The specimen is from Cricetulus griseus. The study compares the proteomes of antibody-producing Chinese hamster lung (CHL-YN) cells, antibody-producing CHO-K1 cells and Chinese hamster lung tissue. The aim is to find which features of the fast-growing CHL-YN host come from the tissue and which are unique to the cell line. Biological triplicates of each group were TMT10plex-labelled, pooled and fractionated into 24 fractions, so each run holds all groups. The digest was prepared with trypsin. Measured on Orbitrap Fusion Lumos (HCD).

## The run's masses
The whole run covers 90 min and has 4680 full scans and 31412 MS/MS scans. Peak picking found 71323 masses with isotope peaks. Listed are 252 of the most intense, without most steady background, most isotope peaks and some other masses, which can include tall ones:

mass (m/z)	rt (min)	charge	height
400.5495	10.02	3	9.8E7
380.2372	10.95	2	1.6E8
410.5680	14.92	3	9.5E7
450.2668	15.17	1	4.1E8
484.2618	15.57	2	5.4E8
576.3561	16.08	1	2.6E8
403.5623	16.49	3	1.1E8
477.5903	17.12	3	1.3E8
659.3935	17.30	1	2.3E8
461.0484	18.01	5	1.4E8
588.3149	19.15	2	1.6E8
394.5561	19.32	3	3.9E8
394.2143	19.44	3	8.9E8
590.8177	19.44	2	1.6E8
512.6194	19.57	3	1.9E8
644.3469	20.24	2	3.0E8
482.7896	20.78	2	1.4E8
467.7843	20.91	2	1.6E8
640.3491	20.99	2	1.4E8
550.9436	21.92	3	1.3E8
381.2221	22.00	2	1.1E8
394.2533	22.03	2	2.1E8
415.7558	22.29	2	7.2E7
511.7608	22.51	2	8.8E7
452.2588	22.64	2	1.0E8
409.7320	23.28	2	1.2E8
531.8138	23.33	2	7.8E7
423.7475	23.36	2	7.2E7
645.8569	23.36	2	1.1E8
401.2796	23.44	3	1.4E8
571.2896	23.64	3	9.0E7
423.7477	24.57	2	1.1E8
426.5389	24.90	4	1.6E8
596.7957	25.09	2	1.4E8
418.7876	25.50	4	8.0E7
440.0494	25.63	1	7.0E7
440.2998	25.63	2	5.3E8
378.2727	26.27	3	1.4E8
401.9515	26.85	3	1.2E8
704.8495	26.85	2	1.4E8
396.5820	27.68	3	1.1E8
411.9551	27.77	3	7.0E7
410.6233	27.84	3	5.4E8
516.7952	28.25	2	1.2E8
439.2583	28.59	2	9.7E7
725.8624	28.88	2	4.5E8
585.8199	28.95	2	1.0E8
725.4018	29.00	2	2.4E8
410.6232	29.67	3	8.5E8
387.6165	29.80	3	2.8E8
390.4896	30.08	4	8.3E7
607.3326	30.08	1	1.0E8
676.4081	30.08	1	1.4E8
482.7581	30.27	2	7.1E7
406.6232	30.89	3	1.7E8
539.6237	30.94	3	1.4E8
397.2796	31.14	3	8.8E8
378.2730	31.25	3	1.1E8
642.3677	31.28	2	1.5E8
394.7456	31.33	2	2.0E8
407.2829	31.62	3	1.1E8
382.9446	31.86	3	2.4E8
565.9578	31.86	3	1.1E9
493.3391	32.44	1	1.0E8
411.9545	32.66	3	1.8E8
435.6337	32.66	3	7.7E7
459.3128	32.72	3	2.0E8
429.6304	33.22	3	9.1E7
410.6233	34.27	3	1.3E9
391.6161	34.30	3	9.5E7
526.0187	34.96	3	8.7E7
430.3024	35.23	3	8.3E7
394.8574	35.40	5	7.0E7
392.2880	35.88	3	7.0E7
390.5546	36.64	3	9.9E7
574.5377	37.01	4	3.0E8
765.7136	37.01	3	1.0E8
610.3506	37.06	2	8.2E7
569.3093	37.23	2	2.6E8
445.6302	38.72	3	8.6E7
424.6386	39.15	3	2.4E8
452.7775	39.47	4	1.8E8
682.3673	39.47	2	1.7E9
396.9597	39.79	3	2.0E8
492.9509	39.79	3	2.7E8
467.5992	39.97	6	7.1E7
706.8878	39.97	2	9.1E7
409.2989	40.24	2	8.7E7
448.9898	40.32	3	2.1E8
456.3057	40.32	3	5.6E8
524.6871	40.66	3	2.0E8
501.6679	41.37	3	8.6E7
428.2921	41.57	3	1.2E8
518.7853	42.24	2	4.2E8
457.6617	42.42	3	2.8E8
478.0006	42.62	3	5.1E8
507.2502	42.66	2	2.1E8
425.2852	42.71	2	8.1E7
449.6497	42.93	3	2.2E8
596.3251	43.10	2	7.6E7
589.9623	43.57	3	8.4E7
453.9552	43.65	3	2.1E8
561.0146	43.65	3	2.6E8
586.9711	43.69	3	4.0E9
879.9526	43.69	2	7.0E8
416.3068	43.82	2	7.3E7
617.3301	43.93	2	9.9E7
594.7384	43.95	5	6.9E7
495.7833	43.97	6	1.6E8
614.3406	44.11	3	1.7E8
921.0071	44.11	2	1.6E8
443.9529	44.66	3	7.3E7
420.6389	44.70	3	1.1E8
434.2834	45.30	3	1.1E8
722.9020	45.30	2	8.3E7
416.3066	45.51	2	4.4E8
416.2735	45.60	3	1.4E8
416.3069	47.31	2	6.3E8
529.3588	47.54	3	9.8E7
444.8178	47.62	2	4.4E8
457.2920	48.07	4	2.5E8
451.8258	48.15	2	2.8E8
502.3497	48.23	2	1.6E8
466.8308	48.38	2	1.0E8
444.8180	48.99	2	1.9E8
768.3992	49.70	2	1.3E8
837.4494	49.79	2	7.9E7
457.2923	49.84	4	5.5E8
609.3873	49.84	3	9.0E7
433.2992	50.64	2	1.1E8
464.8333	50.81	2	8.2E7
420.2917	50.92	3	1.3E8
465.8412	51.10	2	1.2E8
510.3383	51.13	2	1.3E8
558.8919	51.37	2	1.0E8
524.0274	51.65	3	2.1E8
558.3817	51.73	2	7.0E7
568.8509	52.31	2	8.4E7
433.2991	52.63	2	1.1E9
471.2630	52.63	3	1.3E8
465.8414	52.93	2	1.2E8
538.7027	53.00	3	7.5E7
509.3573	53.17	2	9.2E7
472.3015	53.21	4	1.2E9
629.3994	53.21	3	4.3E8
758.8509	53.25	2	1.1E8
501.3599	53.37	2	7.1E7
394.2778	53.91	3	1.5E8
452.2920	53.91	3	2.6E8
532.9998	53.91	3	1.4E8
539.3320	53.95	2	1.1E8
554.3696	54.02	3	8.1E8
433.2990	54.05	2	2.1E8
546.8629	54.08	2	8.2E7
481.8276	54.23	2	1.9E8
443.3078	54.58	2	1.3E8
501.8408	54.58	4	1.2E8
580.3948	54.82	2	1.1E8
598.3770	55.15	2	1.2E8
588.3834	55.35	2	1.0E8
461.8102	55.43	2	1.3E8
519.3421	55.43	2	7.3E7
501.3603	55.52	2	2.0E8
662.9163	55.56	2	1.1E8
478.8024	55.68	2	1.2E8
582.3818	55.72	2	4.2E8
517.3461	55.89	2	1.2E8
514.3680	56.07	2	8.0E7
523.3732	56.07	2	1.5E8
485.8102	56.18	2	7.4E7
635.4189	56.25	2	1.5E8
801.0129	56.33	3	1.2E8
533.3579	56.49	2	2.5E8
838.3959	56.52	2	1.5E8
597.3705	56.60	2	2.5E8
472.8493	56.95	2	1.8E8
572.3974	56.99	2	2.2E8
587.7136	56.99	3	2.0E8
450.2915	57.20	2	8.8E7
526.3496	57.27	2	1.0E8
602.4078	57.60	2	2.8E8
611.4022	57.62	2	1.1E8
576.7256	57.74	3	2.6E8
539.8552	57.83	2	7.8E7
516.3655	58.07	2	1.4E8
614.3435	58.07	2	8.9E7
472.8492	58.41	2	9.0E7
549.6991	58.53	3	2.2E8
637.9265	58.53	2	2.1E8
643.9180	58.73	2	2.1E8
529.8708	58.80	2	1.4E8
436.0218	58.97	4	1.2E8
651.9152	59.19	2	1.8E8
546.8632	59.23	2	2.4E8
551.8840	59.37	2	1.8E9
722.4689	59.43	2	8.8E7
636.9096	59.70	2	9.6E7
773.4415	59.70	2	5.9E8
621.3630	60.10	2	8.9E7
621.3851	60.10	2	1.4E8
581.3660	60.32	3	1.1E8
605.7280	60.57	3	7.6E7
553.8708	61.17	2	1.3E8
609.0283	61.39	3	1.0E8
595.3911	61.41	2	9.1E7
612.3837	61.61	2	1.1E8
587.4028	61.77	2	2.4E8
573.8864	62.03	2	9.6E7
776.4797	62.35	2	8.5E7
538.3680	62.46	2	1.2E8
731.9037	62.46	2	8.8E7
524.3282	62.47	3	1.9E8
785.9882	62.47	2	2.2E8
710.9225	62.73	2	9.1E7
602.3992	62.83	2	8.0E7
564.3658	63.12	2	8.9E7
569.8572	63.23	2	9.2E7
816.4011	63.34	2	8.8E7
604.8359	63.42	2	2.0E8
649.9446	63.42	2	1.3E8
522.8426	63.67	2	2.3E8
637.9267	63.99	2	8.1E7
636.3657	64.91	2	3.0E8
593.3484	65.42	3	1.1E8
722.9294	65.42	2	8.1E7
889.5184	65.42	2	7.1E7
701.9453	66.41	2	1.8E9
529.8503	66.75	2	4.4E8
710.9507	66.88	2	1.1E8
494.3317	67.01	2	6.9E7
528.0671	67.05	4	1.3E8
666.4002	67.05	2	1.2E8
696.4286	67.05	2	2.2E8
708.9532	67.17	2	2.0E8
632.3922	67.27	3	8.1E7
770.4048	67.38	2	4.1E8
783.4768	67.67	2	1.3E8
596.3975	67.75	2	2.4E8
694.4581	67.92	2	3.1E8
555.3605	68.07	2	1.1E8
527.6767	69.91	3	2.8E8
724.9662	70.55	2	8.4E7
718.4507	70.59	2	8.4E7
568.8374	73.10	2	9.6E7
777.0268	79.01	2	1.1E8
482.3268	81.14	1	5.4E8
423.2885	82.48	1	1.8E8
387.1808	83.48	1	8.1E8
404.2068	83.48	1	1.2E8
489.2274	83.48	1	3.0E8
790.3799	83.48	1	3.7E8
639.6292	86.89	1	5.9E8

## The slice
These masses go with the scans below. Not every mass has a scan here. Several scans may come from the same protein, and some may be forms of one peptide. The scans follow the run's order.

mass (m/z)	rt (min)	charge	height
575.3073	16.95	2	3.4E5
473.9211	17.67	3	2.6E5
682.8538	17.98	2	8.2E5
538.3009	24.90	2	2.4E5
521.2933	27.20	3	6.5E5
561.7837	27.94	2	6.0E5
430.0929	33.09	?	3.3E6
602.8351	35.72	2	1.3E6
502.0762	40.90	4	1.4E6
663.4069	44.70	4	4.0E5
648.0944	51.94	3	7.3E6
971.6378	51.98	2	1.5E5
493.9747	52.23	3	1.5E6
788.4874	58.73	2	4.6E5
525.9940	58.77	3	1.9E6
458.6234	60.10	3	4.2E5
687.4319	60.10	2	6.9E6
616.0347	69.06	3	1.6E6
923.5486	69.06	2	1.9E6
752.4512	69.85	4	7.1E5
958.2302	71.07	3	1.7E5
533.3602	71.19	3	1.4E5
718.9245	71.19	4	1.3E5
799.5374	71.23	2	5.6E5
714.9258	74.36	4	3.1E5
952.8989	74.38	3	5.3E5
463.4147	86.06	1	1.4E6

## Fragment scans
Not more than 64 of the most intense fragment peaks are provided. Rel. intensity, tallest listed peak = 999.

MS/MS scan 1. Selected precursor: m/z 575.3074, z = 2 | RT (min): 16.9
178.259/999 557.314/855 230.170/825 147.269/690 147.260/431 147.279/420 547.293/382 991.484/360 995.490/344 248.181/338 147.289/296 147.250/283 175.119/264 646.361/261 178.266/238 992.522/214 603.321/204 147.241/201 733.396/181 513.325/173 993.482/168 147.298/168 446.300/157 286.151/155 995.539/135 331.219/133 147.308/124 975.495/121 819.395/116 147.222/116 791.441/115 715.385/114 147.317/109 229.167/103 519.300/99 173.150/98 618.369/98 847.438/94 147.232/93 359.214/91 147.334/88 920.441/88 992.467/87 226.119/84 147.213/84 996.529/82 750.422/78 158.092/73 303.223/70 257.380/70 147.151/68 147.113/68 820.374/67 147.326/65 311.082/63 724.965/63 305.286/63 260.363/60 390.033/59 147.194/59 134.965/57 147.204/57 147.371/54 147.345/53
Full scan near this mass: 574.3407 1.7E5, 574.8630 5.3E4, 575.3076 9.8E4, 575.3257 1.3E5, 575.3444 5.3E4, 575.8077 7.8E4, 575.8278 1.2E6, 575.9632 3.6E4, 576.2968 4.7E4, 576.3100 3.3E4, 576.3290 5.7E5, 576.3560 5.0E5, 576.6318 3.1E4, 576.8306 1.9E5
Fragment assignments: y1 +R 175.119, y5 603.321, y7 +SE 819.395, b1 +[TMT6plex]-T 331.219, b3 +SE 547.293, b4 +V 646.361, b5 +S 733.396, b6 +N 847.438, b7 +Q 975.495, y1-NH3 158.092, y2-NH3 286.151, b5-H2O 715.385, a1 303.223, a3 519.300, a4 618.369, whole tag 230.170
Best match: [TMT6plex]-TSEVSNQR
Confidence in the match: likely, 80%

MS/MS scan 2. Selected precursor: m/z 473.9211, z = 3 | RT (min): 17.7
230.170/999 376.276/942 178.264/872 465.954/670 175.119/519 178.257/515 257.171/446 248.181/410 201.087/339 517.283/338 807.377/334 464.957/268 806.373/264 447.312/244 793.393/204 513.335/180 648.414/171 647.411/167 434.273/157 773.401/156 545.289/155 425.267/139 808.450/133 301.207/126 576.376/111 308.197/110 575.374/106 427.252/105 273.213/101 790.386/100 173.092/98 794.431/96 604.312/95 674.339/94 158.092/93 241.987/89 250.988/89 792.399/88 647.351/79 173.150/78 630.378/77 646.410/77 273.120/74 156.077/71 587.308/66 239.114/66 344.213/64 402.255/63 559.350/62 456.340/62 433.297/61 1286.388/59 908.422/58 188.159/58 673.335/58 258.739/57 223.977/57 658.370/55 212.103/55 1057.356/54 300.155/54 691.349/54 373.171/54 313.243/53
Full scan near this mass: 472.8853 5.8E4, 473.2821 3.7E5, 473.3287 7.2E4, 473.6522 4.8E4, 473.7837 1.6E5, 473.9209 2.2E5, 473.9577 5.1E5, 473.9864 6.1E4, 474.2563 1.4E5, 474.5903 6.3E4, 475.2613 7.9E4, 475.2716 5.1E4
Fragment assignments: y1 +K[TMT6plex] 376.276, y2 +H 513.335, y2^2 257.171, b1 +[TMT6plex]-A 301.207, b2 +T 402.255, b3 +D 517.283, b4 +S 604.312, b5 +S 691.349, b6 +D 806.373, b5-H2O 673.335, a1 273.213, whole tag 230.170
Best match: [TMT6plex]-ATDSSDTHK[TMT6plex]
Confidence in the match: confident, 98%

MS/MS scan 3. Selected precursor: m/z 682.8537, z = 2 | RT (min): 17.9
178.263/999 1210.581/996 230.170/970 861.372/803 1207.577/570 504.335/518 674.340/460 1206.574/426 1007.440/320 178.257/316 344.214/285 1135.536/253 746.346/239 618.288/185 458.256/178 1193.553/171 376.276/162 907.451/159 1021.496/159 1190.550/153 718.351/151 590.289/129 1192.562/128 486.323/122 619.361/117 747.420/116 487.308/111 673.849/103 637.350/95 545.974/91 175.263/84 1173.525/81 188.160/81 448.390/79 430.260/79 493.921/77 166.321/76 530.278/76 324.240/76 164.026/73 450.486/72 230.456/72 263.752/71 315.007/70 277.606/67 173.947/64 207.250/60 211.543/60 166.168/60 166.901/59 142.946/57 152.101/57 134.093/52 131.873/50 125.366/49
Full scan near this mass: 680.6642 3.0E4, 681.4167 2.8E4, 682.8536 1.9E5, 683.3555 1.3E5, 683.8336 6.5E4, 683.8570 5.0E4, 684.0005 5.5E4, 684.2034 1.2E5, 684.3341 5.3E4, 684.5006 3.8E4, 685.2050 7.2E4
Fragment assignments: y1 +K[TMT6plex] 376.276, y2 +Q 504.335, y3 +D 619.361, y4 +Q 747.420, y5 +C[Carbamidomethyl] 907.451, y6 +N 1021.496, b1 +[TMT6plex]-N 344.214, b2 +N 458.256, b3 +C[Carbamidomethyl] 618.288, b4 +Q 746.346, b5 +D 861.372, y2-H2O 486.323, y2-NH3 487.308, a2 430.260, a3 590.289, a4 718.351, precursor-H2O^2 673.849, precursor-NH3^2 674.340, whole tag 230.170
Best match: [TMT6plex]-NNC[Carbamidomethyl]QDQK[TMT6plex]
Confidence in the match: confident, 99%

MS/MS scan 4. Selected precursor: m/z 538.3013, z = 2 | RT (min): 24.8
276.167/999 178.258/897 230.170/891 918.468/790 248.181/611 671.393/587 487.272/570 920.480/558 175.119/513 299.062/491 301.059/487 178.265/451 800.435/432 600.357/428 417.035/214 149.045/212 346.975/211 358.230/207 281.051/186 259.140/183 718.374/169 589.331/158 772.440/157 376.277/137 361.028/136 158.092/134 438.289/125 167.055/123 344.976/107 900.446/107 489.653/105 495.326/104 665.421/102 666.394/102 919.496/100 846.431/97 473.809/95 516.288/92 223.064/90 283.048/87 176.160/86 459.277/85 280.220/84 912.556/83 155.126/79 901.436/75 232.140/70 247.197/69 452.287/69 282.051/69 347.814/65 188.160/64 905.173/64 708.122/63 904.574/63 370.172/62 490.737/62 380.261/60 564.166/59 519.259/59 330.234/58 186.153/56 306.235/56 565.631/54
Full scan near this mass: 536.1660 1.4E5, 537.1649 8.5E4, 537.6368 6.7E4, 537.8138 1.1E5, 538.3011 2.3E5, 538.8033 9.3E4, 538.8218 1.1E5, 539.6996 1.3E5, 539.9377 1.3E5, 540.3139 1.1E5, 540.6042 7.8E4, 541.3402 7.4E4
Fragment assignments: y1 +R 175.119, y2 +T 276.167, y5 +IAE 589.331, y6 +E 718.374, b1 +[TMT6plex]-Q 358.230, b2 +E 487.272, b3 +I 600.357, b4 +A 671.393, b5 +E 800.435, y1-NH3 158.092, y2-NH3 259.140, a1 330.234, a2 459.277, a5 772.440, whole tag 230.170
Best match: [TMT6plex]-QEIAETR
Confidence in the match: probable, 95%

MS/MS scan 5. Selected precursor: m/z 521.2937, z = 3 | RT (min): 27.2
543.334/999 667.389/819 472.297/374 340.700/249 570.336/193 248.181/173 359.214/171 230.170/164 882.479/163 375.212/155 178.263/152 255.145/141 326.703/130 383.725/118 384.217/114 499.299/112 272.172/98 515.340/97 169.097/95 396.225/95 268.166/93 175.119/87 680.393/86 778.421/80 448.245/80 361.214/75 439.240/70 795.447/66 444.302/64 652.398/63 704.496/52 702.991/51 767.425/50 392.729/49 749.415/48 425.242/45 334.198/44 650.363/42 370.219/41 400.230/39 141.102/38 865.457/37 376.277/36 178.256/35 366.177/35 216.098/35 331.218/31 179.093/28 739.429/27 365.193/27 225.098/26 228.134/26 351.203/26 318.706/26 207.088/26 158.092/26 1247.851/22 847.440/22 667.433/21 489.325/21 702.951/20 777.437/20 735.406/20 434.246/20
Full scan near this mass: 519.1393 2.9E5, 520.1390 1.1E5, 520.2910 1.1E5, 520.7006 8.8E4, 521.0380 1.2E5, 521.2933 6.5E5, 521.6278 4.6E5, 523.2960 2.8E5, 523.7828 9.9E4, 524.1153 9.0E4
Fragment assignments: y1 +R 175.119, y2 +P 272.172, y3 +Q 400.230, y4 +V 499.299, y5 +A 570.336, y6 +P 667.389, y6^2 334.198, y7 +Q 795.447, y8 +S 882.479, b1 +[TMT6plex]-E 359.214, b2 +L 472.297, b3 +A 543.334, b4 +H 680.393, b4^2 340.700, b5 +S 767.425, b5^2 384.217, b6^2 +Q 448.245, y1-NH3 158.092, y2-NH3 255.145, y6-NH3 650.363, y7-NH3 778.421, y8-NH3 865.457, b5-H2O 749.415, b5-H2O^2 375.212, b6-H2O^2 439.240, a1 331.218, a2 444.302, a3 515.340, a4 652.398, a5 739.429, int. PA-CO 141.102, int. PA 169.097, int. HS-H2O 207.088, int. SQ 216.098, int. HS 225.098, int. VQ 228.134, int. PAV 268.166, int. QPAV 396.225, whole tag 230.170
Best match: [TMT6plex]-ELAHSQPAVQPR
Confidence in the match: confident, 99%

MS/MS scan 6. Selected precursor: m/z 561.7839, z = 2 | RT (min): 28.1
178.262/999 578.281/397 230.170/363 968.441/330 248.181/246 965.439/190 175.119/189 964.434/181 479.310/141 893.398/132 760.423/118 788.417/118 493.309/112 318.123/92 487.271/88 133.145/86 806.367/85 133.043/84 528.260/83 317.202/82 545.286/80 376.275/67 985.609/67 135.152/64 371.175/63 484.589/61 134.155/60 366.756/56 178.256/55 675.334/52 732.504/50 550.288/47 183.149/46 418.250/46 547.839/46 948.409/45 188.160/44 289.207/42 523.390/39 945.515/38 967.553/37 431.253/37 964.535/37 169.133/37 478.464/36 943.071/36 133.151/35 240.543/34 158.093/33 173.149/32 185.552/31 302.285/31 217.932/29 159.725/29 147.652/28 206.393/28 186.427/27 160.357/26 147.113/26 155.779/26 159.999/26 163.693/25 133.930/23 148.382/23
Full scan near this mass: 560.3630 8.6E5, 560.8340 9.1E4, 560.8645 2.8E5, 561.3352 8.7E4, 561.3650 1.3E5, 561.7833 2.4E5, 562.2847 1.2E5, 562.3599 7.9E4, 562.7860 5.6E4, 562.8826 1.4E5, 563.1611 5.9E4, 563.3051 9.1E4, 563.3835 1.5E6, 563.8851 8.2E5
Fragment assignments: y1 +R 175.119, y4 +PLC[Carbamidomethyl] 545.286, y6 +TC[Carbamidomethyl] 806.367, b1 +[TMT6plex]-S 317.202, b2 +T 418.250, b3 +C[Carbamidomethyl] 578.281, b4 +P 675.334, b5 +L 788.417, y1-NH3 158.093, y2-NH3 318.123, y4-NH3 528.260, a1 289.207, a3 550.288, a5 760.423, int. C[Carbamidomethyl]PL 371.175, immonium C(cam) 133.043, whole tag 230.170
Best match: [TMT6plex]-STC[Carbamidomethyl]PLC[Carbamidomethyl]R
Confidence in the match: probable, 90%
Lower-ranked matches: [TMT6plex]-STC[Carbamidomethyl]PIC[Carbamidomethyl]R, unlikely, 5%

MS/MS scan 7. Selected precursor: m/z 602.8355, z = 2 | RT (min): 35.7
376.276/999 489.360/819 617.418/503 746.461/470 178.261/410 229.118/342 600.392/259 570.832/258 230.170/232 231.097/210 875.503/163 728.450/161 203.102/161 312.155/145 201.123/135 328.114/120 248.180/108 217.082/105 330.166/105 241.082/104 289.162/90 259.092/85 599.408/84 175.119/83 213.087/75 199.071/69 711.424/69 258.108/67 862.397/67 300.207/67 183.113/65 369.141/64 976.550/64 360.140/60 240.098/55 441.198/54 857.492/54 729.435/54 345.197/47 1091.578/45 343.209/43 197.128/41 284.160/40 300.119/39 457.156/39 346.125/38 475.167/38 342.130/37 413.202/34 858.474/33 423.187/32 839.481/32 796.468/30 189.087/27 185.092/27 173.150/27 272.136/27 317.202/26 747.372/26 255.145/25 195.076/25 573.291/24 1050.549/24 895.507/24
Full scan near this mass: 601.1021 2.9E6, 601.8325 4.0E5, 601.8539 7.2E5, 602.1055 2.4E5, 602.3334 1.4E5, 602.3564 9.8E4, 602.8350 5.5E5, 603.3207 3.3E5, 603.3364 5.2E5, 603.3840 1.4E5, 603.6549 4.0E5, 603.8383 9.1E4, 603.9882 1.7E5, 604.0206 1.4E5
Fragment assignments: y1 +K[TMT6plex] 376.276, y2 +L 489.360, y3 +Q 617.418, y4 +E 746.461, y5 +E 875.503, y6 +T 976.550, y7 +D 1091.578, b2 +LD 229.118, b3 +T 330.166, y3-H2O 599.408, y3-NH3 600.392, y4-H2O 728.450, y4-NH3 729.435, y5-H2O 857.492, y5-NH3 858.474, b3-H2O 312.155, b4-H2O 441.198, a2 201.123, int. DT-CO 189.087, int. DT-H2O 199.071, int. TE-CO 203.102, int. TE-H2O 213.087, int. DT 217.082, int. TE 231.097, int. EQ-H2O 240.098, int. EE-H2O 241.082, int. EQ 258.108, int. EE 259.092, int. DTE-H2O 328.114, int. TEE-H2O 342.130, int. DTE 346.125, int. TEE 360.140, int. DTEE 475.167, whole tag 230.170
Best match: LDTEEQLK[TMT6plex]
Confidence in the match: confident, 99%

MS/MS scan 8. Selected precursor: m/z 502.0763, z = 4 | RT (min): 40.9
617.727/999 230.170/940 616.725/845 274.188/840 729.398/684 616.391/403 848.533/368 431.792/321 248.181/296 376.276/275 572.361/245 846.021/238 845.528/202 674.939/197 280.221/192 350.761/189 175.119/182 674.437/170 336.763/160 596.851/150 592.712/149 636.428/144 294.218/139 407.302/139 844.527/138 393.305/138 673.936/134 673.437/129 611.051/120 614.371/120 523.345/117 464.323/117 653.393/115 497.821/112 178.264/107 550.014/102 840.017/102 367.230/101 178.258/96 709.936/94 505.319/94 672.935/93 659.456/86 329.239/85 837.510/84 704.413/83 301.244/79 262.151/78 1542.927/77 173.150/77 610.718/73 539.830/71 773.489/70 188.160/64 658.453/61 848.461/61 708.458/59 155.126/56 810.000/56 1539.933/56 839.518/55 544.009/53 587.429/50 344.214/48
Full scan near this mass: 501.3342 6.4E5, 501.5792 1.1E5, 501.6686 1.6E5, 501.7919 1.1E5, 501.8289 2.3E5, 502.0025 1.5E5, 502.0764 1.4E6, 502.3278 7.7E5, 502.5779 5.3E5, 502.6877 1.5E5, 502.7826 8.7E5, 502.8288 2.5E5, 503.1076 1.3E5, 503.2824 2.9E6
Fragment assignments: y1 +K[TMT6plex] 376.276, y2 +E 505.319, y3^2 +K[TMT6plex] 431.792, y5^2 +TD 539.830, y6^2 +N 596.851, y7^2 +L 653.393, y8^2 +L 709.936, b1 +[TMT6plex]-K[TMT6plex] 587.429, b1^2 294.218, b2^2 +L 350.761, b3^2 +L 407.302, b4^2 +N 464.323, b6^2 +TD 572.361, b8^3 +K[TMT6plex]E 544.009, precursor-NH3^4 497.821, whole tag 230.170
Best match: [TMT6plex]-K[TMT6plex]LLNTDK[TMT6plex]EK[TMT6plex]
Confidence in the match: confident, 99%

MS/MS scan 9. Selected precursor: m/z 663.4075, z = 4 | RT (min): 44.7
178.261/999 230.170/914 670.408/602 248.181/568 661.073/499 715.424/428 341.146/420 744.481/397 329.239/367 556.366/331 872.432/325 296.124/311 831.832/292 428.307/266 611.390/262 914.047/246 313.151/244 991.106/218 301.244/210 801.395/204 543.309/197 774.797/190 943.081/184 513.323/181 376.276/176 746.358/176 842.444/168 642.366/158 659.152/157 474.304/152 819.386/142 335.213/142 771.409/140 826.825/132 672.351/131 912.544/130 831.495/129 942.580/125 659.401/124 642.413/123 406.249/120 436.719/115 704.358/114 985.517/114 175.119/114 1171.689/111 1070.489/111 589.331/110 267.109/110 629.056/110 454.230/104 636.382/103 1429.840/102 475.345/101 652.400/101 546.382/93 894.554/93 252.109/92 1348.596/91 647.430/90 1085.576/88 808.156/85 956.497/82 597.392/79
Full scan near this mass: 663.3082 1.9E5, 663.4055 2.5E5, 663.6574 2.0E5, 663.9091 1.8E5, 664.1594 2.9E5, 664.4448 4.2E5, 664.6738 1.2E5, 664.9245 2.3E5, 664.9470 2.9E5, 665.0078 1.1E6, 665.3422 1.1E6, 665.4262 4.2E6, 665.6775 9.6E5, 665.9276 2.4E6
Fragment assignments: y1 +K[TMT6plex] 376.276, y2 +V 475.345, y3 +A 546.382, y4 +T 647.430, y5 +P 744.481, y11 1429.840, y11^2 715.424, y13^2 +PK[TMT6plex] 942.580, y14^2 +P 991.106, y14^3 661.073, y17^3 +VQN 774.797, b1 +[TMT6plex]-V 329.239, b2 +V 428.307, b3 +Q 556.366, b4 +N 670.408, b7^2 +PPK[TMT6plex] 611.390, b13^3 636.382, b4-H2O 652.400, a1 301.244, a4 642.413, precursor-NH3^4 659.152, whole tag 230.170, precursor-NH3^4 isotope 659.401, y13^2 isotope 943.081
Best match: [TMT6plex]-VVQNPPK[TMT6plex]PVMTTRPTAVK[TMT6plex]
Confidence in the match: confident, 99%

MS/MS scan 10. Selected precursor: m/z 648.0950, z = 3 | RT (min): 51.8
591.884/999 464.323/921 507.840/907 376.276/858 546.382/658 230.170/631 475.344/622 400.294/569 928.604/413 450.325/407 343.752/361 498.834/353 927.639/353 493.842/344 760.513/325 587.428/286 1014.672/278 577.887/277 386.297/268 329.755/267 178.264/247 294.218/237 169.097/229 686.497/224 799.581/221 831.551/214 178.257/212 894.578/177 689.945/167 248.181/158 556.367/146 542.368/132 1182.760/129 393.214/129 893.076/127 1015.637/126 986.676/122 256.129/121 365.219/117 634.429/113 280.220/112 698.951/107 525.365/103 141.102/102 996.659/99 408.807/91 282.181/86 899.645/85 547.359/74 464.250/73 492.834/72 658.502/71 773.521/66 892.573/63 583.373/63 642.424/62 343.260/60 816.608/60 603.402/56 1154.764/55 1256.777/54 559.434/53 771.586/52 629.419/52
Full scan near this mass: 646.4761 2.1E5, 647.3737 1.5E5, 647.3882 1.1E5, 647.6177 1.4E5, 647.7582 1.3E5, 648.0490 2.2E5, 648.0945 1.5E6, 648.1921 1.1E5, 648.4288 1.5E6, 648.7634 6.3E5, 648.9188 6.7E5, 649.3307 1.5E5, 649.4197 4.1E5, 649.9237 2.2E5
Fragment assignments: y1 +K[TMT6plex] 376.276, y2 +V 475.344, y3 +A 546.382, y5 +IT 760.513, y6 +A 831.551, y7 +P 928.604, y8 +S 1015.637, y10 +LQ 1256.777, b1 +[TMT6plex]-K[TMT6plex] 587.428, b1^2 294.218, b2 +V 686.497, b2^2 343.752, b3 +L 799.581, b3^2 400.294, b4 +Q 927.639, b4^2 464.323, b5 +S 1014.672, b5^2 507.840, b6^2 +P 556.367, b7 +A 1182.760, b7^2 591.884, b9^2 +IT 698.951, y4-H2O 629.419, b5-H2O 996.659, b5-H2O^2 498.834, b6-H2O^2 547.359, b7-NH3^2 583.373, b9-H2O^2 689.945, a1 559.434, a2 658.502, a3 771.586, a4 899.645, a5 986.676, a7 1154.764, precursor-NH3^3 642.424, int. PA-CO 141.102, int. PA 169.097, int. SPA 256.129, int. PAI 282.181, whole tag 230.170
Best match: [TMT6plex]-K[TMT6plex]VLQSPAITAVK[TMT6plex]
Confidence in the match: confident, 99%

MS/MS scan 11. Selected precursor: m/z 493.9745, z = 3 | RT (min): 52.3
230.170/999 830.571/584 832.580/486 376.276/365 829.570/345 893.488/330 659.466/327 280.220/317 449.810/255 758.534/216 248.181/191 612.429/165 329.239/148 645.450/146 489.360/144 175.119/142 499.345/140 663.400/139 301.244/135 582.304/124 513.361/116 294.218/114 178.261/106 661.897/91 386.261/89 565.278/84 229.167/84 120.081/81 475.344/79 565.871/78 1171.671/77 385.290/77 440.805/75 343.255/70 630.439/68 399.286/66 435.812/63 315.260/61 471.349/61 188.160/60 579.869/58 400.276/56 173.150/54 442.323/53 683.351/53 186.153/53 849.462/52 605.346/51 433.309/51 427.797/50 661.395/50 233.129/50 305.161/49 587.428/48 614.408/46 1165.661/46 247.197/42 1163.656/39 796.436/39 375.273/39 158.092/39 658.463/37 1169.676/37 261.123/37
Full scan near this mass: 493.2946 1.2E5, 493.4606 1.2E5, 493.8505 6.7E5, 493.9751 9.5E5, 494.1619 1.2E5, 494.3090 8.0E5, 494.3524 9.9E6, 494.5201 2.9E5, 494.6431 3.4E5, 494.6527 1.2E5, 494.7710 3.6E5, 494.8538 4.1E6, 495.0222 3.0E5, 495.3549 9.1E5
Fragment assignments: y1 +R 175.119, y4 +PYF 582.304, y5 +T 683.351, y6 +L 796.436, y7 +P 893.488, b1 +[TMT6plex]-K[TMT6plex] 587.428, b1^2 294.218, b3^2 +PL 399.286, b4^2 +T 449.810, b6^2 +PY 579.869, y1-NH3 158.092, y2-NH3 305.161, y4-NH3 565.278, b4-H2O^2 440.805, immonium F 120.081, whole tag 230.170
Best match: [TMT6plex]-K[TMT6plex]PLTPYFR
Confidence in the match: confident, 99%

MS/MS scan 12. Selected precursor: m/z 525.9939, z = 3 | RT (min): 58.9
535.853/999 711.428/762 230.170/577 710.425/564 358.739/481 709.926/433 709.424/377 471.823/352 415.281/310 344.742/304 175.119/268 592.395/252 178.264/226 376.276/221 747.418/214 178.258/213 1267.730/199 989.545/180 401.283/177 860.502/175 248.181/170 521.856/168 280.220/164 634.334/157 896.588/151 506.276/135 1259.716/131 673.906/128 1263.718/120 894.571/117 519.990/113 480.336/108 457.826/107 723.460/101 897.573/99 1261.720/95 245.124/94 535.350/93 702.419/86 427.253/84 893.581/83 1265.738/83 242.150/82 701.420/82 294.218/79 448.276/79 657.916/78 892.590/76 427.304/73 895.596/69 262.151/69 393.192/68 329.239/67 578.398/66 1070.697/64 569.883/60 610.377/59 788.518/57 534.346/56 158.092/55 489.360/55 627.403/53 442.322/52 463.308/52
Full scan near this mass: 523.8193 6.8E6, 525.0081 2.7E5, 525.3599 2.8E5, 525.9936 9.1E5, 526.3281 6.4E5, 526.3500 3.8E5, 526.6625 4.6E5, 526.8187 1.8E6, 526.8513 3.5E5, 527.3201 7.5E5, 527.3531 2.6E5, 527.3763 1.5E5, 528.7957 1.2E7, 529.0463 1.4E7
Fragment assignments: y1 +R 175.119, y2 +S 262.151, y3 +M 393.192, y4 +I 506.276, y5 +Q 634.334, y6 +L 747.418, y7 +I 860.502, y8 +E 989.545, b1^2 +[TMT6plex]-K[TMT6plex] 294.218, b2^2 +E 358.739, b3^2 +I 415.281, b4^2 +L 471.823, b5 +Q 1070.697, b5^2 535.853, b6^2 +I 592.395, b7^2 +M 657.916, y1-NH3 158.092, y2-NH3 245.124, b4-NH3^2 463.308, precursor-H2O^3 519.990, whole tag 230.170
Best match: [TMT6plex]-K[TMT6plex]EILQIMSR
Confidence in the match: confident, 99%

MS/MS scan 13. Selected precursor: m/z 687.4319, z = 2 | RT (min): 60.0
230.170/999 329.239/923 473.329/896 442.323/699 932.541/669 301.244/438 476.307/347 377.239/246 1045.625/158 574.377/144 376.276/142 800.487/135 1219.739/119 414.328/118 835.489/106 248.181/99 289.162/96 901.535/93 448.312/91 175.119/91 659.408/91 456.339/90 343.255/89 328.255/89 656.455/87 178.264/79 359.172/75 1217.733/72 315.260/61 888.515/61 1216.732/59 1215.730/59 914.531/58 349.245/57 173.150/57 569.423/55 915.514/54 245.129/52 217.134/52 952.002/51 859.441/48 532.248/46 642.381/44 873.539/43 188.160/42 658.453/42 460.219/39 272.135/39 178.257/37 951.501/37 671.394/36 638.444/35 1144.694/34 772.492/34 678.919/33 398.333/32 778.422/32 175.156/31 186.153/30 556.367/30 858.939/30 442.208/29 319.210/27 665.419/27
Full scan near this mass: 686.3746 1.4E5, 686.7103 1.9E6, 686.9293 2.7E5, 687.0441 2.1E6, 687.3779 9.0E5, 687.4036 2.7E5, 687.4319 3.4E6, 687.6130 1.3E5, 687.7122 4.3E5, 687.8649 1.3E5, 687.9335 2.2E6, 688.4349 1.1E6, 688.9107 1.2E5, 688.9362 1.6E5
Fragment assignments: y1 +K[TMT6plex] 376.276, y2 +P 473.329, y3 +T 574.377, y5 +FN 835.489, y6 +P 932.541, y7 +L 1045.625, b1 +[TMT6plex]-V 329.239, b2 +L 442.323, b5 +PFN 800.487, b6 +T 901.535, y3-H2O 556.367, y4-NH3 671.394, y6-H2O 914.531, y6-NH3 915.514, a1 301.244, a2 414.328, a5 772.492, a6 873.539, precursor-NH3^2 678.919, int. PF-CO 217.134, int. PF 245.129, int. PFN 359.172, int. PFNT 460.219, whole tag 230.170
Best match: [TMT6plex]-VLPFNTPK[TMT6plex]
Confidence in the match: confident, 99%

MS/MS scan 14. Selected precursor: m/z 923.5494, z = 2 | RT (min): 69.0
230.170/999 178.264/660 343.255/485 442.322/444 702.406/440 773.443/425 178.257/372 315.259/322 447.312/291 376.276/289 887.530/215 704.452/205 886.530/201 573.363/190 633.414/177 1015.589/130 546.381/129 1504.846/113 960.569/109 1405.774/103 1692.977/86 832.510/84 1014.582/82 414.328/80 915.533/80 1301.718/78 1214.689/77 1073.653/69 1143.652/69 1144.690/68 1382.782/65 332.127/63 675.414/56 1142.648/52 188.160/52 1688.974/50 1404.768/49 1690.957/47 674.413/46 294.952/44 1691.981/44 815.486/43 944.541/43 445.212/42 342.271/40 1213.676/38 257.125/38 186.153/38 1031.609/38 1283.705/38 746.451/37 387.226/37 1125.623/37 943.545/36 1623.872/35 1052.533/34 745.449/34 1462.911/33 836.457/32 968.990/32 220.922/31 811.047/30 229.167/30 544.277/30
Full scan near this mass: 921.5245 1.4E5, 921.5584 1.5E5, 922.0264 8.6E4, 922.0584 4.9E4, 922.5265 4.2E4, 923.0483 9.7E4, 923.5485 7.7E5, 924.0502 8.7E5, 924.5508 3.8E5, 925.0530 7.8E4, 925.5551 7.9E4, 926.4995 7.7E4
Fragment assignments: y1 +K[TMT6plex] 376.276, y2 +A 447.312, y3 +V 546.381, y4 +S 633.414, y5 +A 704.452, y6 +Q 832.510, y7 +Q 960.569, y8 +I 1073.653, y9 +A 1144.690, y11 +ME 1404.768, b1 +[TMT6plex]-I 343.255, b2 +V 442.322, b3 +M 573.363, b4 +E 702.406, b5 +A 773.443, b6 +I 886.530, b7 +Q 1014.582, b8 +Q 1142.648, b9 +A 1213.676, y6-NH3 815.486, y7-NH3 943.545, b8-NH3 1125.623, a1 315.259, a2 414.328, a4 674.413, a5 745.449, int. QQ 257.125, int. MEA 332.127, int. MEAI 445.212, whole tag 230.170, b6 isotope 887.530, b8 isotope 1143.652
Best match: [TMT6plex]-IVMEAIQQASVAK[TMT6plex]
Confidence in the match: confident, 99%

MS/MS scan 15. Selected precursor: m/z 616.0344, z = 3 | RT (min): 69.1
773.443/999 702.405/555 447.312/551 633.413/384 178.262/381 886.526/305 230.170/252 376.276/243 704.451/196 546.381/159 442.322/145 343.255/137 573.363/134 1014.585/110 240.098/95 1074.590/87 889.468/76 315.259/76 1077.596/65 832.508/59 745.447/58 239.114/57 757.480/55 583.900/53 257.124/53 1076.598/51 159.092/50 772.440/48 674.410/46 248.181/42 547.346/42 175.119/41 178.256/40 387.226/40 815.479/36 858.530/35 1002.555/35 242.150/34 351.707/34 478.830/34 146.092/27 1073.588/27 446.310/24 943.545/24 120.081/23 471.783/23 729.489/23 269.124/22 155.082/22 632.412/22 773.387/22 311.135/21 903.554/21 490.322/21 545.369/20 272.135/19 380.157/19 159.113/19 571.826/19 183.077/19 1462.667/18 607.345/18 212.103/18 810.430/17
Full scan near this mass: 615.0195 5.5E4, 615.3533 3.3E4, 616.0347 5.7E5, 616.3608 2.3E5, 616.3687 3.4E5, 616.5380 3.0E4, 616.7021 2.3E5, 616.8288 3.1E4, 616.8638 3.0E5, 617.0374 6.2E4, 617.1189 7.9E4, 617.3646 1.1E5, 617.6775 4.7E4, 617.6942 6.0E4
The same neutral mass as scan 14, at another charge and at about the same time. The peaks in common include scan 14's b6, b7, y1, y2, y3, y4, y5 and y6.
Fragment assignments: y1 +K[TMT6plex] 376.276, y2 +A 447.312, y3 +V 546.381, y4 +S 633.413, y5 +A 704.451, y6 +Q 832.508, b1 +[TMT6plex]-I 343.255, b2 +V 442.322, b3 +M 573.363, b4 +E 702.405, b5 +A 773.443, b6 +I 886.526, b7 +Q 1014.585, y6-NH3 815.479, y7-NH3 943.545, y7-H2O^2 471.783, a1 315.259, a3 545.369, a4 674.410, a5 745.447, a6 858.530, int. IQ 242.150, int. QQ 257.124, whole tag 230.170
Best match: [TMT6plex]-IVMEAIQQASVAK[TMT6plex]
Confidence in the match: confident, 99%

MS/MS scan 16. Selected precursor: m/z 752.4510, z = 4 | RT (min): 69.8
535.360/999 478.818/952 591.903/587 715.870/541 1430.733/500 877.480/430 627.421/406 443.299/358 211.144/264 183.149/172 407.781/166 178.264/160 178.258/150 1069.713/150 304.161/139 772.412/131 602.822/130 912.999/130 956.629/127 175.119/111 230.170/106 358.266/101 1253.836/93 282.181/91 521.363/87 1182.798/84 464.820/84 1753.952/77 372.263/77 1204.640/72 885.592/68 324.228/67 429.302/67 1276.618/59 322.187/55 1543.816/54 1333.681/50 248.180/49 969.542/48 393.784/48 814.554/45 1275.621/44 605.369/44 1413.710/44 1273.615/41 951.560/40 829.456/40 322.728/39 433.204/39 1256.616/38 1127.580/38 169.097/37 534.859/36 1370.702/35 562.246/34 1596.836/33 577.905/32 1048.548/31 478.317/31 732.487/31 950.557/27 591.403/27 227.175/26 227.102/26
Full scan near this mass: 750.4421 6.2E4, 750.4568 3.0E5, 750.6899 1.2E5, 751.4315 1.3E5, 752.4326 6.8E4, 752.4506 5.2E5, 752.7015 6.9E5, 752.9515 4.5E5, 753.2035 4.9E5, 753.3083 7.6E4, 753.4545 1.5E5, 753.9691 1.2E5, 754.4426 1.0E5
Fragment assignments: y1 +R 175.119, y2 +E 304.161, y3 +E 433.204, y4 +E 562.246, y6 +K[TMT6plex]E 1048.548, y8 +GV 1204.640, y8^2 602.822, y9 +E 1333.681, y10 +P 1430.733, y10^2 715.870, y11 +L 1543.816, y11^2 772.412, y13 +PL 1753.952, y13^2 877.480, y14^2 +A 912.999, y15^2 +L 969.542, b2^2 +[TMT6plex]-K[TMT6plex]G 322.728, b3^2 +V 372.263, b4 +A 814.554, b4^2 407.781, b5 +A 885.592, b5^2 443.299, b6 +A 956.629, b6^2 478.818, b7 +L 1069.713, b7^2 535.360, b8 +L 1182.798, b8^2 591.903, b9 +A 1253.836, b9^2 627.421, b11^2 +PL 732.487, y10-NH3 1413.710, int. AP 169.097, int. PL-CO 183.149, int. PL 211.144, int. PE 227.102, int. LL 227.175, int. LAP 282.181, int. PLL 324.228, whole tag 230.170
Best match: [TMT6plex]-K[TMT6plex]GVAAALLAPLLPEGVK[TMT6plex]EEEER
Confidence in the match: confident, 99%

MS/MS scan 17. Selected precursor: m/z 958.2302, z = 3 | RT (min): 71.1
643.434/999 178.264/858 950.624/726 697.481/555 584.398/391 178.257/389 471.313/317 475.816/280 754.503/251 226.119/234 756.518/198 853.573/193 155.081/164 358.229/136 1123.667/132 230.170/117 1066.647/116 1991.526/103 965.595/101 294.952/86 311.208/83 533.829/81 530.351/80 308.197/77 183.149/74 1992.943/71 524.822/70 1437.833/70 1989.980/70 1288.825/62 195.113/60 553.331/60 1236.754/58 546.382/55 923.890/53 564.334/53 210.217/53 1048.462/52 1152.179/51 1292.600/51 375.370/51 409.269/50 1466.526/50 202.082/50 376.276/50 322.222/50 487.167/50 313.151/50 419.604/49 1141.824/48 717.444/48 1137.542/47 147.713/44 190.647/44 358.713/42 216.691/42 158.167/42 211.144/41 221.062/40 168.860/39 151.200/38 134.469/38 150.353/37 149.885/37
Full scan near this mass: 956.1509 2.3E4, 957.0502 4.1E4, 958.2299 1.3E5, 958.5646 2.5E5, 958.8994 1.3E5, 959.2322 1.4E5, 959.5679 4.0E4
Fragment assignments: y3 +GK[TMT6plex]I 546.382, y4 +P 643.434, y4^2 322.222, y5 +L 756.518, y6 +P 853.573, y7 +P 950.624, y7^2 475.816, y11 1288.825, b1 +[TMT6plex]-Q 358.229, b2 +I 471.313, b3 +L 584.398, b4 +L 697.481, b5 +G 754.503, b7 +PN 965.595, b8 +T 1066.647, b9 +G 1123.667, b10 +L 1236.754, b13 +SGG 1437.833, int. GP 155.081, int. LP-CO 183.149, int. PP 195.113, int. SGG 202.082, int. LP 211.144, int. PGA 226.119, int. LPP 308.197, int. PNT 313.151, whole tag 230.170
Best match: [TMT6plex]-QILLGPNTGLSGGM[Oxidation]PGALPPLPGK[TMT6plex]I
Confidence in the match: confident, 99%

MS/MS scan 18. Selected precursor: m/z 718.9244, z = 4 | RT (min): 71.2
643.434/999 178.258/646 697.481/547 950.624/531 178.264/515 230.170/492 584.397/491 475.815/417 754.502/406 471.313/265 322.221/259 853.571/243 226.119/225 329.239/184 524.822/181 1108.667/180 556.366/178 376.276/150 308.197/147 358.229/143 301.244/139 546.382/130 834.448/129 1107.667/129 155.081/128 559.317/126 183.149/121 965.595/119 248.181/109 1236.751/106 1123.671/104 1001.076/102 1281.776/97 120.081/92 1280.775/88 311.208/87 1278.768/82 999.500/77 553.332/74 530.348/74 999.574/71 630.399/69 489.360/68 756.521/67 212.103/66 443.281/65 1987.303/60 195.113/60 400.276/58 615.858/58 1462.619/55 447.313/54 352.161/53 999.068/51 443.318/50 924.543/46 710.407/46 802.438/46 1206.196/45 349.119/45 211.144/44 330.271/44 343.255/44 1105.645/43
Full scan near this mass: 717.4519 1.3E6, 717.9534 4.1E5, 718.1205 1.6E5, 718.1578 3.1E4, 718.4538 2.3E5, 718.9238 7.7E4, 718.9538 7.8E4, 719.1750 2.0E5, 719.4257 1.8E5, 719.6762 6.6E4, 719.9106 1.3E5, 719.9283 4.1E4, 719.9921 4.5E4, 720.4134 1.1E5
The same neutral mass as scan 17, at another charge and at about the same time. Shared peaks include scan 17's b10, y3, y4, y4^2, y5, y6, y7 and y7^2.
Fragment assignments: y2 +K[TMT6plex]I 489.360, y3 +G 546.382, y4 +P 643.434, y4^2 322.221, y5 +L 756.521, y6 +P 853.571, y7 +P 950.624, y7^2 475.815, b1 +[TMT6plex]-Q 358.229, b2 +I 471.313, b3 +L 584.397, b4 +L 697.481, b5 +G 754.502, b7 +PN 965.595, b9 +TG 1123.671, b10 +L 1236.751, a2 443.318, int. GP 155.081, int. LP-CO 183.149, int. PP 195.113, int. LP 211.144, int. PN 212.103, int. PGA 226.119, int. LPP 308.197, int. SGGM[Oxidation] 349.119, whole tag 230.170
Best match: [TMT6plex]-QILLGPNTGLSGGM[Oxidation]PGALPPLPGK[TMT6plex]I
Confidence in the match: confident, 99%

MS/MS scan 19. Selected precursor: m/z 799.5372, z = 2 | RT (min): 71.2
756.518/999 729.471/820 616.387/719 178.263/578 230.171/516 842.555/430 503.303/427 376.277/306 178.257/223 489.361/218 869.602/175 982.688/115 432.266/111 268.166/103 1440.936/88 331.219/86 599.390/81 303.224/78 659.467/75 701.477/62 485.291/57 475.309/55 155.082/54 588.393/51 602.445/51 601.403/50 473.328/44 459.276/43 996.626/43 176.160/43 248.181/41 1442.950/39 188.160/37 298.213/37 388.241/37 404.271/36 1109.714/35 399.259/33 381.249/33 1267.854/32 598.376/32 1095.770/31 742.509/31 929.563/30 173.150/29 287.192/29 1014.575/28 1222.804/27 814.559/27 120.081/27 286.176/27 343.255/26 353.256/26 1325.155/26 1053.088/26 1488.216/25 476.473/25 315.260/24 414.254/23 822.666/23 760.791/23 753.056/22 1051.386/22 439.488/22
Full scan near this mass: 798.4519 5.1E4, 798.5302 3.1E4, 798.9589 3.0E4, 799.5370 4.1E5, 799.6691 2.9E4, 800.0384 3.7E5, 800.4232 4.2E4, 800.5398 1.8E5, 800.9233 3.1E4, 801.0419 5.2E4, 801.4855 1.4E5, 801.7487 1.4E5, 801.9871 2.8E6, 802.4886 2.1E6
Fragment assignments: y1 +K[TMT6plex] 376.277, y2 +I 489.361, y3 +I 602.445, y4 +G 659.467, y5 +P 756.518, y6 +L 869.602, y7 +L 982.688, y8 +L 1095.770, y10 +TA 1267.854, b1 +[TMT6plex]-T 331.219, b2 +T 432.266, b3 +A 503.303, b4 +L 616.387, b5 +L 729.471, b6 +L 842.555, b8 +PG 996.626, b9 +I 1109.714, b10 +I 1222.804, b2-H2O 414.254, b3-H2O 485.291, b4-H2O 598.376, a1 303.224, a2 404.271, a3 475.309, a4 588.393, a5 701.477, a6 814.559, int. PG 155.082, int. LPG 268.166, int. TAL 286.176, int. ALL 298.213, int. LLPG 381.249, int. TALL 399.259, whole tag 230.171
Best match: [TMT6plex]-TTALLLPGIIK[TMT6plex]
Confidence in the match: confident, 99%

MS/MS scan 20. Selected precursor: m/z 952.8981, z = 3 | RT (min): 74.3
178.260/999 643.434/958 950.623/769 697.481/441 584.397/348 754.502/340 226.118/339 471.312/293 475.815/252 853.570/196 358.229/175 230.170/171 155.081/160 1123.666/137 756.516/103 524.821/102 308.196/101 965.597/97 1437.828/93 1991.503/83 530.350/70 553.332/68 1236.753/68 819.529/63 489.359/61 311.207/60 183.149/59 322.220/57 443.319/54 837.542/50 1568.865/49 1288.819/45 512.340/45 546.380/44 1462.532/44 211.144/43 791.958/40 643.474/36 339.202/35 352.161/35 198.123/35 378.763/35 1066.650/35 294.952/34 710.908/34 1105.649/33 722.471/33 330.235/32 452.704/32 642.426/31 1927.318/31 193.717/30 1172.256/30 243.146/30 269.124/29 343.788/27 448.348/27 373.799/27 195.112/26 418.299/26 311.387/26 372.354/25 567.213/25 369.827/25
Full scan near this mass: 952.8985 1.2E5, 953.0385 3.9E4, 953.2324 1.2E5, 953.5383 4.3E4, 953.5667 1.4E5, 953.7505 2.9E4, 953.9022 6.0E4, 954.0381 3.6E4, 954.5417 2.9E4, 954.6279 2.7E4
Against scan 18, this peptide measures about 16.00 Da lighter. The peaks in common include that scan's y2, y3, y4, y4^2, y5, y6, y7 and y7^2.
Fragment assignments: y2 +K[TMT6plex]I 489.359, y3 +G 546.380, y4 +P 643.434, y4^2 322.220, y5 +L 756.516, y5^2 378.763, y6 +P 853.570, y7 +P 950.623, y7^2 475.815, y11 1288.819, b1 +[TMT6plex]-Q 358.229, b2 +I 471.312, b3 +L 584.397, b4 +L 697.481, b5 +G 754.502, b7 +PN 965.597, b8 +T 1066.650, b9 +G 1123.666, b10 +L 1236.753, b13 +SGG 1437.828, b14 +M 1568.865, b9-H2O 1105.649, a1 330.235, a2 443.319, int. GP 155.081, int. LP-CO 183.149, int. PP 195.112, int. LP 211.144, int. PGA 226.118, int. GPN 269.124, int. LPP 308.196, int. PGAL 339.202, int. PGK[TMT6plex] 512.340, int. PLPGK[TMT6plex] 722.471, int. PPLPGK[TMT6plex] 819.529, whole tag 230.170
Best match: [TMT6plex]-QILLGPNTGLSGGMPGALPPLPGK[TMT6plex]I
Confidence in the match: confident, 99%

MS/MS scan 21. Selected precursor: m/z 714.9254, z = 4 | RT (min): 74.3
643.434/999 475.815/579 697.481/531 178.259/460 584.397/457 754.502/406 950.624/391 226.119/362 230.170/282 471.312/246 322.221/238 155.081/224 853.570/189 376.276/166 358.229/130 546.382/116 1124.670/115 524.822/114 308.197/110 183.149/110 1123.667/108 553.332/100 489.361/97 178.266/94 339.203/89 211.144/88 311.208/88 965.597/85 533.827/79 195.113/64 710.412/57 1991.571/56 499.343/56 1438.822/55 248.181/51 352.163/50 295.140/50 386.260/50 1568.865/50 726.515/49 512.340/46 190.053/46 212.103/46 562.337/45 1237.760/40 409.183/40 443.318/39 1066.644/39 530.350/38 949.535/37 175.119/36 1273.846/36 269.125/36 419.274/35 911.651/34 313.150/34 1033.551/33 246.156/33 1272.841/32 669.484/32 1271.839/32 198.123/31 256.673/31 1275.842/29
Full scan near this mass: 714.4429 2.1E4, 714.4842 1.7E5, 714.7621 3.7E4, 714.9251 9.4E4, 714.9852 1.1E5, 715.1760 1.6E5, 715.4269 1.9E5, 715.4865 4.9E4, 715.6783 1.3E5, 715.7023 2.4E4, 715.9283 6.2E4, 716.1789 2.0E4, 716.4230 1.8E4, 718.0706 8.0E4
Same neutral mass as scan 20, at another charge and at about the same time. Recurring here: that scan's b14, y2, y3, y4, y4^2, y6, y7 and y7^2.
Fragment assignments: y2 +K[TMT6plex]I 489.361, y3 +G 546.382, y4 +P 643.434, y4^2 322.221, y6 +PL 853.570, y7 +P 950.624, y7^2 475.815, b1 +[TMT6plex]-Q 358.229, b2 +I 471.312, b3 +L 584.397, b4 +L 697.481, b5 +G 754.502, b7 +PN 965.597, b8 +T 1066.644, b9 +G 1123.667, b14 1568.865, a2 443.318, a4 669.484, int. GP 155.081, int. LP-CO 183.149, int. PP 195.113, int. LP 211.144, int. PN 212.103, int. PGA 226.119, int. GPN 269.125, int. PNT-H2O 295.140, int. LPP 308.197, int. PNT 313.150, int. PGAL 339.203, int. PGK[TMT6plex] 512.340, whole tag 230.170, b9 isotope 1124.670
Best match: [TMT6plex]-QILLGPNTGLSGGMPGALPPLPGK[TMT6plex]I
Confidence in the match: confident, 99%

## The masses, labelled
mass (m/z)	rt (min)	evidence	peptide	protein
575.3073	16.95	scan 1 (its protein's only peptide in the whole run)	[TMT6plex]-TSEVSNQR (uncertain)	Pde8a, if the peptide is right (rests on one peptide)
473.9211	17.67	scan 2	[TMT6plex]-ATDSSDTHK[TMT6plex]	Ltn1
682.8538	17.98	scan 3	[TMT6plex]-NNC[Carbamidomethyl]QDQK[TMT6plex]	Camsap1
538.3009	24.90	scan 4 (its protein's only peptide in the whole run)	[TMT6plex]-QEIAETR	Neutrophil cytosol factor 4 (A0A061IJ14) (rests on one peptide)
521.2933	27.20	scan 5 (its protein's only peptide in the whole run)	[TMT6plex]-ELAHSQPAVQPR	Mfhas1 (rests on one peptide)
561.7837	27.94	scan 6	[TMT6plex]-STC[Carbamidomethyl]PLC[Carbamidomethyl]R	Ltn1
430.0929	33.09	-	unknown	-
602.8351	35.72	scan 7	LDTEEQLK[TMT6plex]	Pnpt1
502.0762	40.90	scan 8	[TMT6plex]-K[TMT6plex]LLNTDK[TMT6plex]EK[TMT6plex]	Sec24c
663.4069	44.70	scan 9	[TMT6plex]-VVQNPPK[TMT6plex]PVMTTRPTAVK[TMT6plex]	Formin-binding protein 4 (A0A8C2N581)
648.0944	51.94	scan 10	[TMT6plex]-K[TMT6plex]VLQSPAITAVK[TMT6plex]	Pnpt1
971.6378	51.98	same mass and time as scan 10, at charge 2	[TMT6plex]-K[TMT6plex]VLQSPAITAVK[TMT6plex]	Pnpt1
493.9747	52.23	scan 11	[TMT6plex]-K[TMT6plex]PLTPYFR	Ubtf
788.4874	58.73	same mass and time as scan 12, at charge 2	[TMT6plex]-K[TMT6plex]EILQIMSR	Pnpt1
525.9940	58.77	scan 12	[TMT6plex]-K[TMT6plex]EILQIMSR	Pnpt1
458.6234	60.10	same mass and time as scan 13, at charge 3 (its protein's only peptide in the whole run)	[TMT6plex]-VLPFNTPK[TMT6plex]	Ccdc124 (rests on one peptide)
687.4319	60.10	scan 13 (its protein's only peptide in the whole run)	[TMT6plex]-VLPFNTPK[TMT6plex]	Ccdc124 (rests on one peptide)
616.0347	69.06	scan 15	[TMT6plex]-IVMEAIQQASVAK[TMT6plex]	Pnpt1
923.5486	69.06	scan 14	[TMT6plex]-IVMEAIQQASVAK[TMT6plex]	Pnpt1
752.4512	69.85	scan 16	[TMT6plex]-K[TMT6plex]GVAAALLAPLLPEGVK[TMT6plex]EEEER	Formin-binding protein 4 (A0A8C2N581)
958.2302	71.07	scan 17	[TMT6plex]-QILLGPNTGLSGGM[Oxidation]PGALPPLPGK[TMT6plex]I	Tomm22
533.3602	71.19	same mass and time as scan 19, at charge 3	[TMT6plex]-TTALLLPGIIK[TMT6plex]	Gucy1a1
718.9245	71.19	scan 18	[TMT6plex]-QILLGPNTGLSGGM[Oxidation]PGALPPLPGK[TMT6plex]I	Tomm22
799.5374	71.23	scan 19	[TMT6plex]-TTALLLPGIIK[TMT6plex]	Gucy1a1
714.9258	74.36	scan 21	[TMT6plex]-QILLGPNTGLSGGMPGALPPLPGK[TMT6plex]I	Tomm22
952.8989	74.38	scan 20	[TMT6plex]-QILLGPNTGLSGGMPGALPPLPGK[TMT6plex]I	Tomm22
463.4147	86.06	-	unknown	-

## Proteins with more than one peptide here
- Scans 2 and 6: 2 peptides of E3 ubiquitin-protein ligase listerin (Ltn1, A0A8C2MX58). These scans cover residues 603-611 and 1788-1794 of its 1798 residues.
- Scans 7, 10, 12, 14 and 15: 4 peptides of Polyribonucleotide nucleotidyltransferase 1, mitochondrial (Pnpt1, A0A8C2LVM9). These scans cover residues 324-331, 576-597 and 756-767 of its 790 residues.
- Scans 9 and 16: 2 peptides of Formin-binding protein 4 (A0A8C2N581). These scans cover residues 133-150 and 367-388 of its 1073 residues.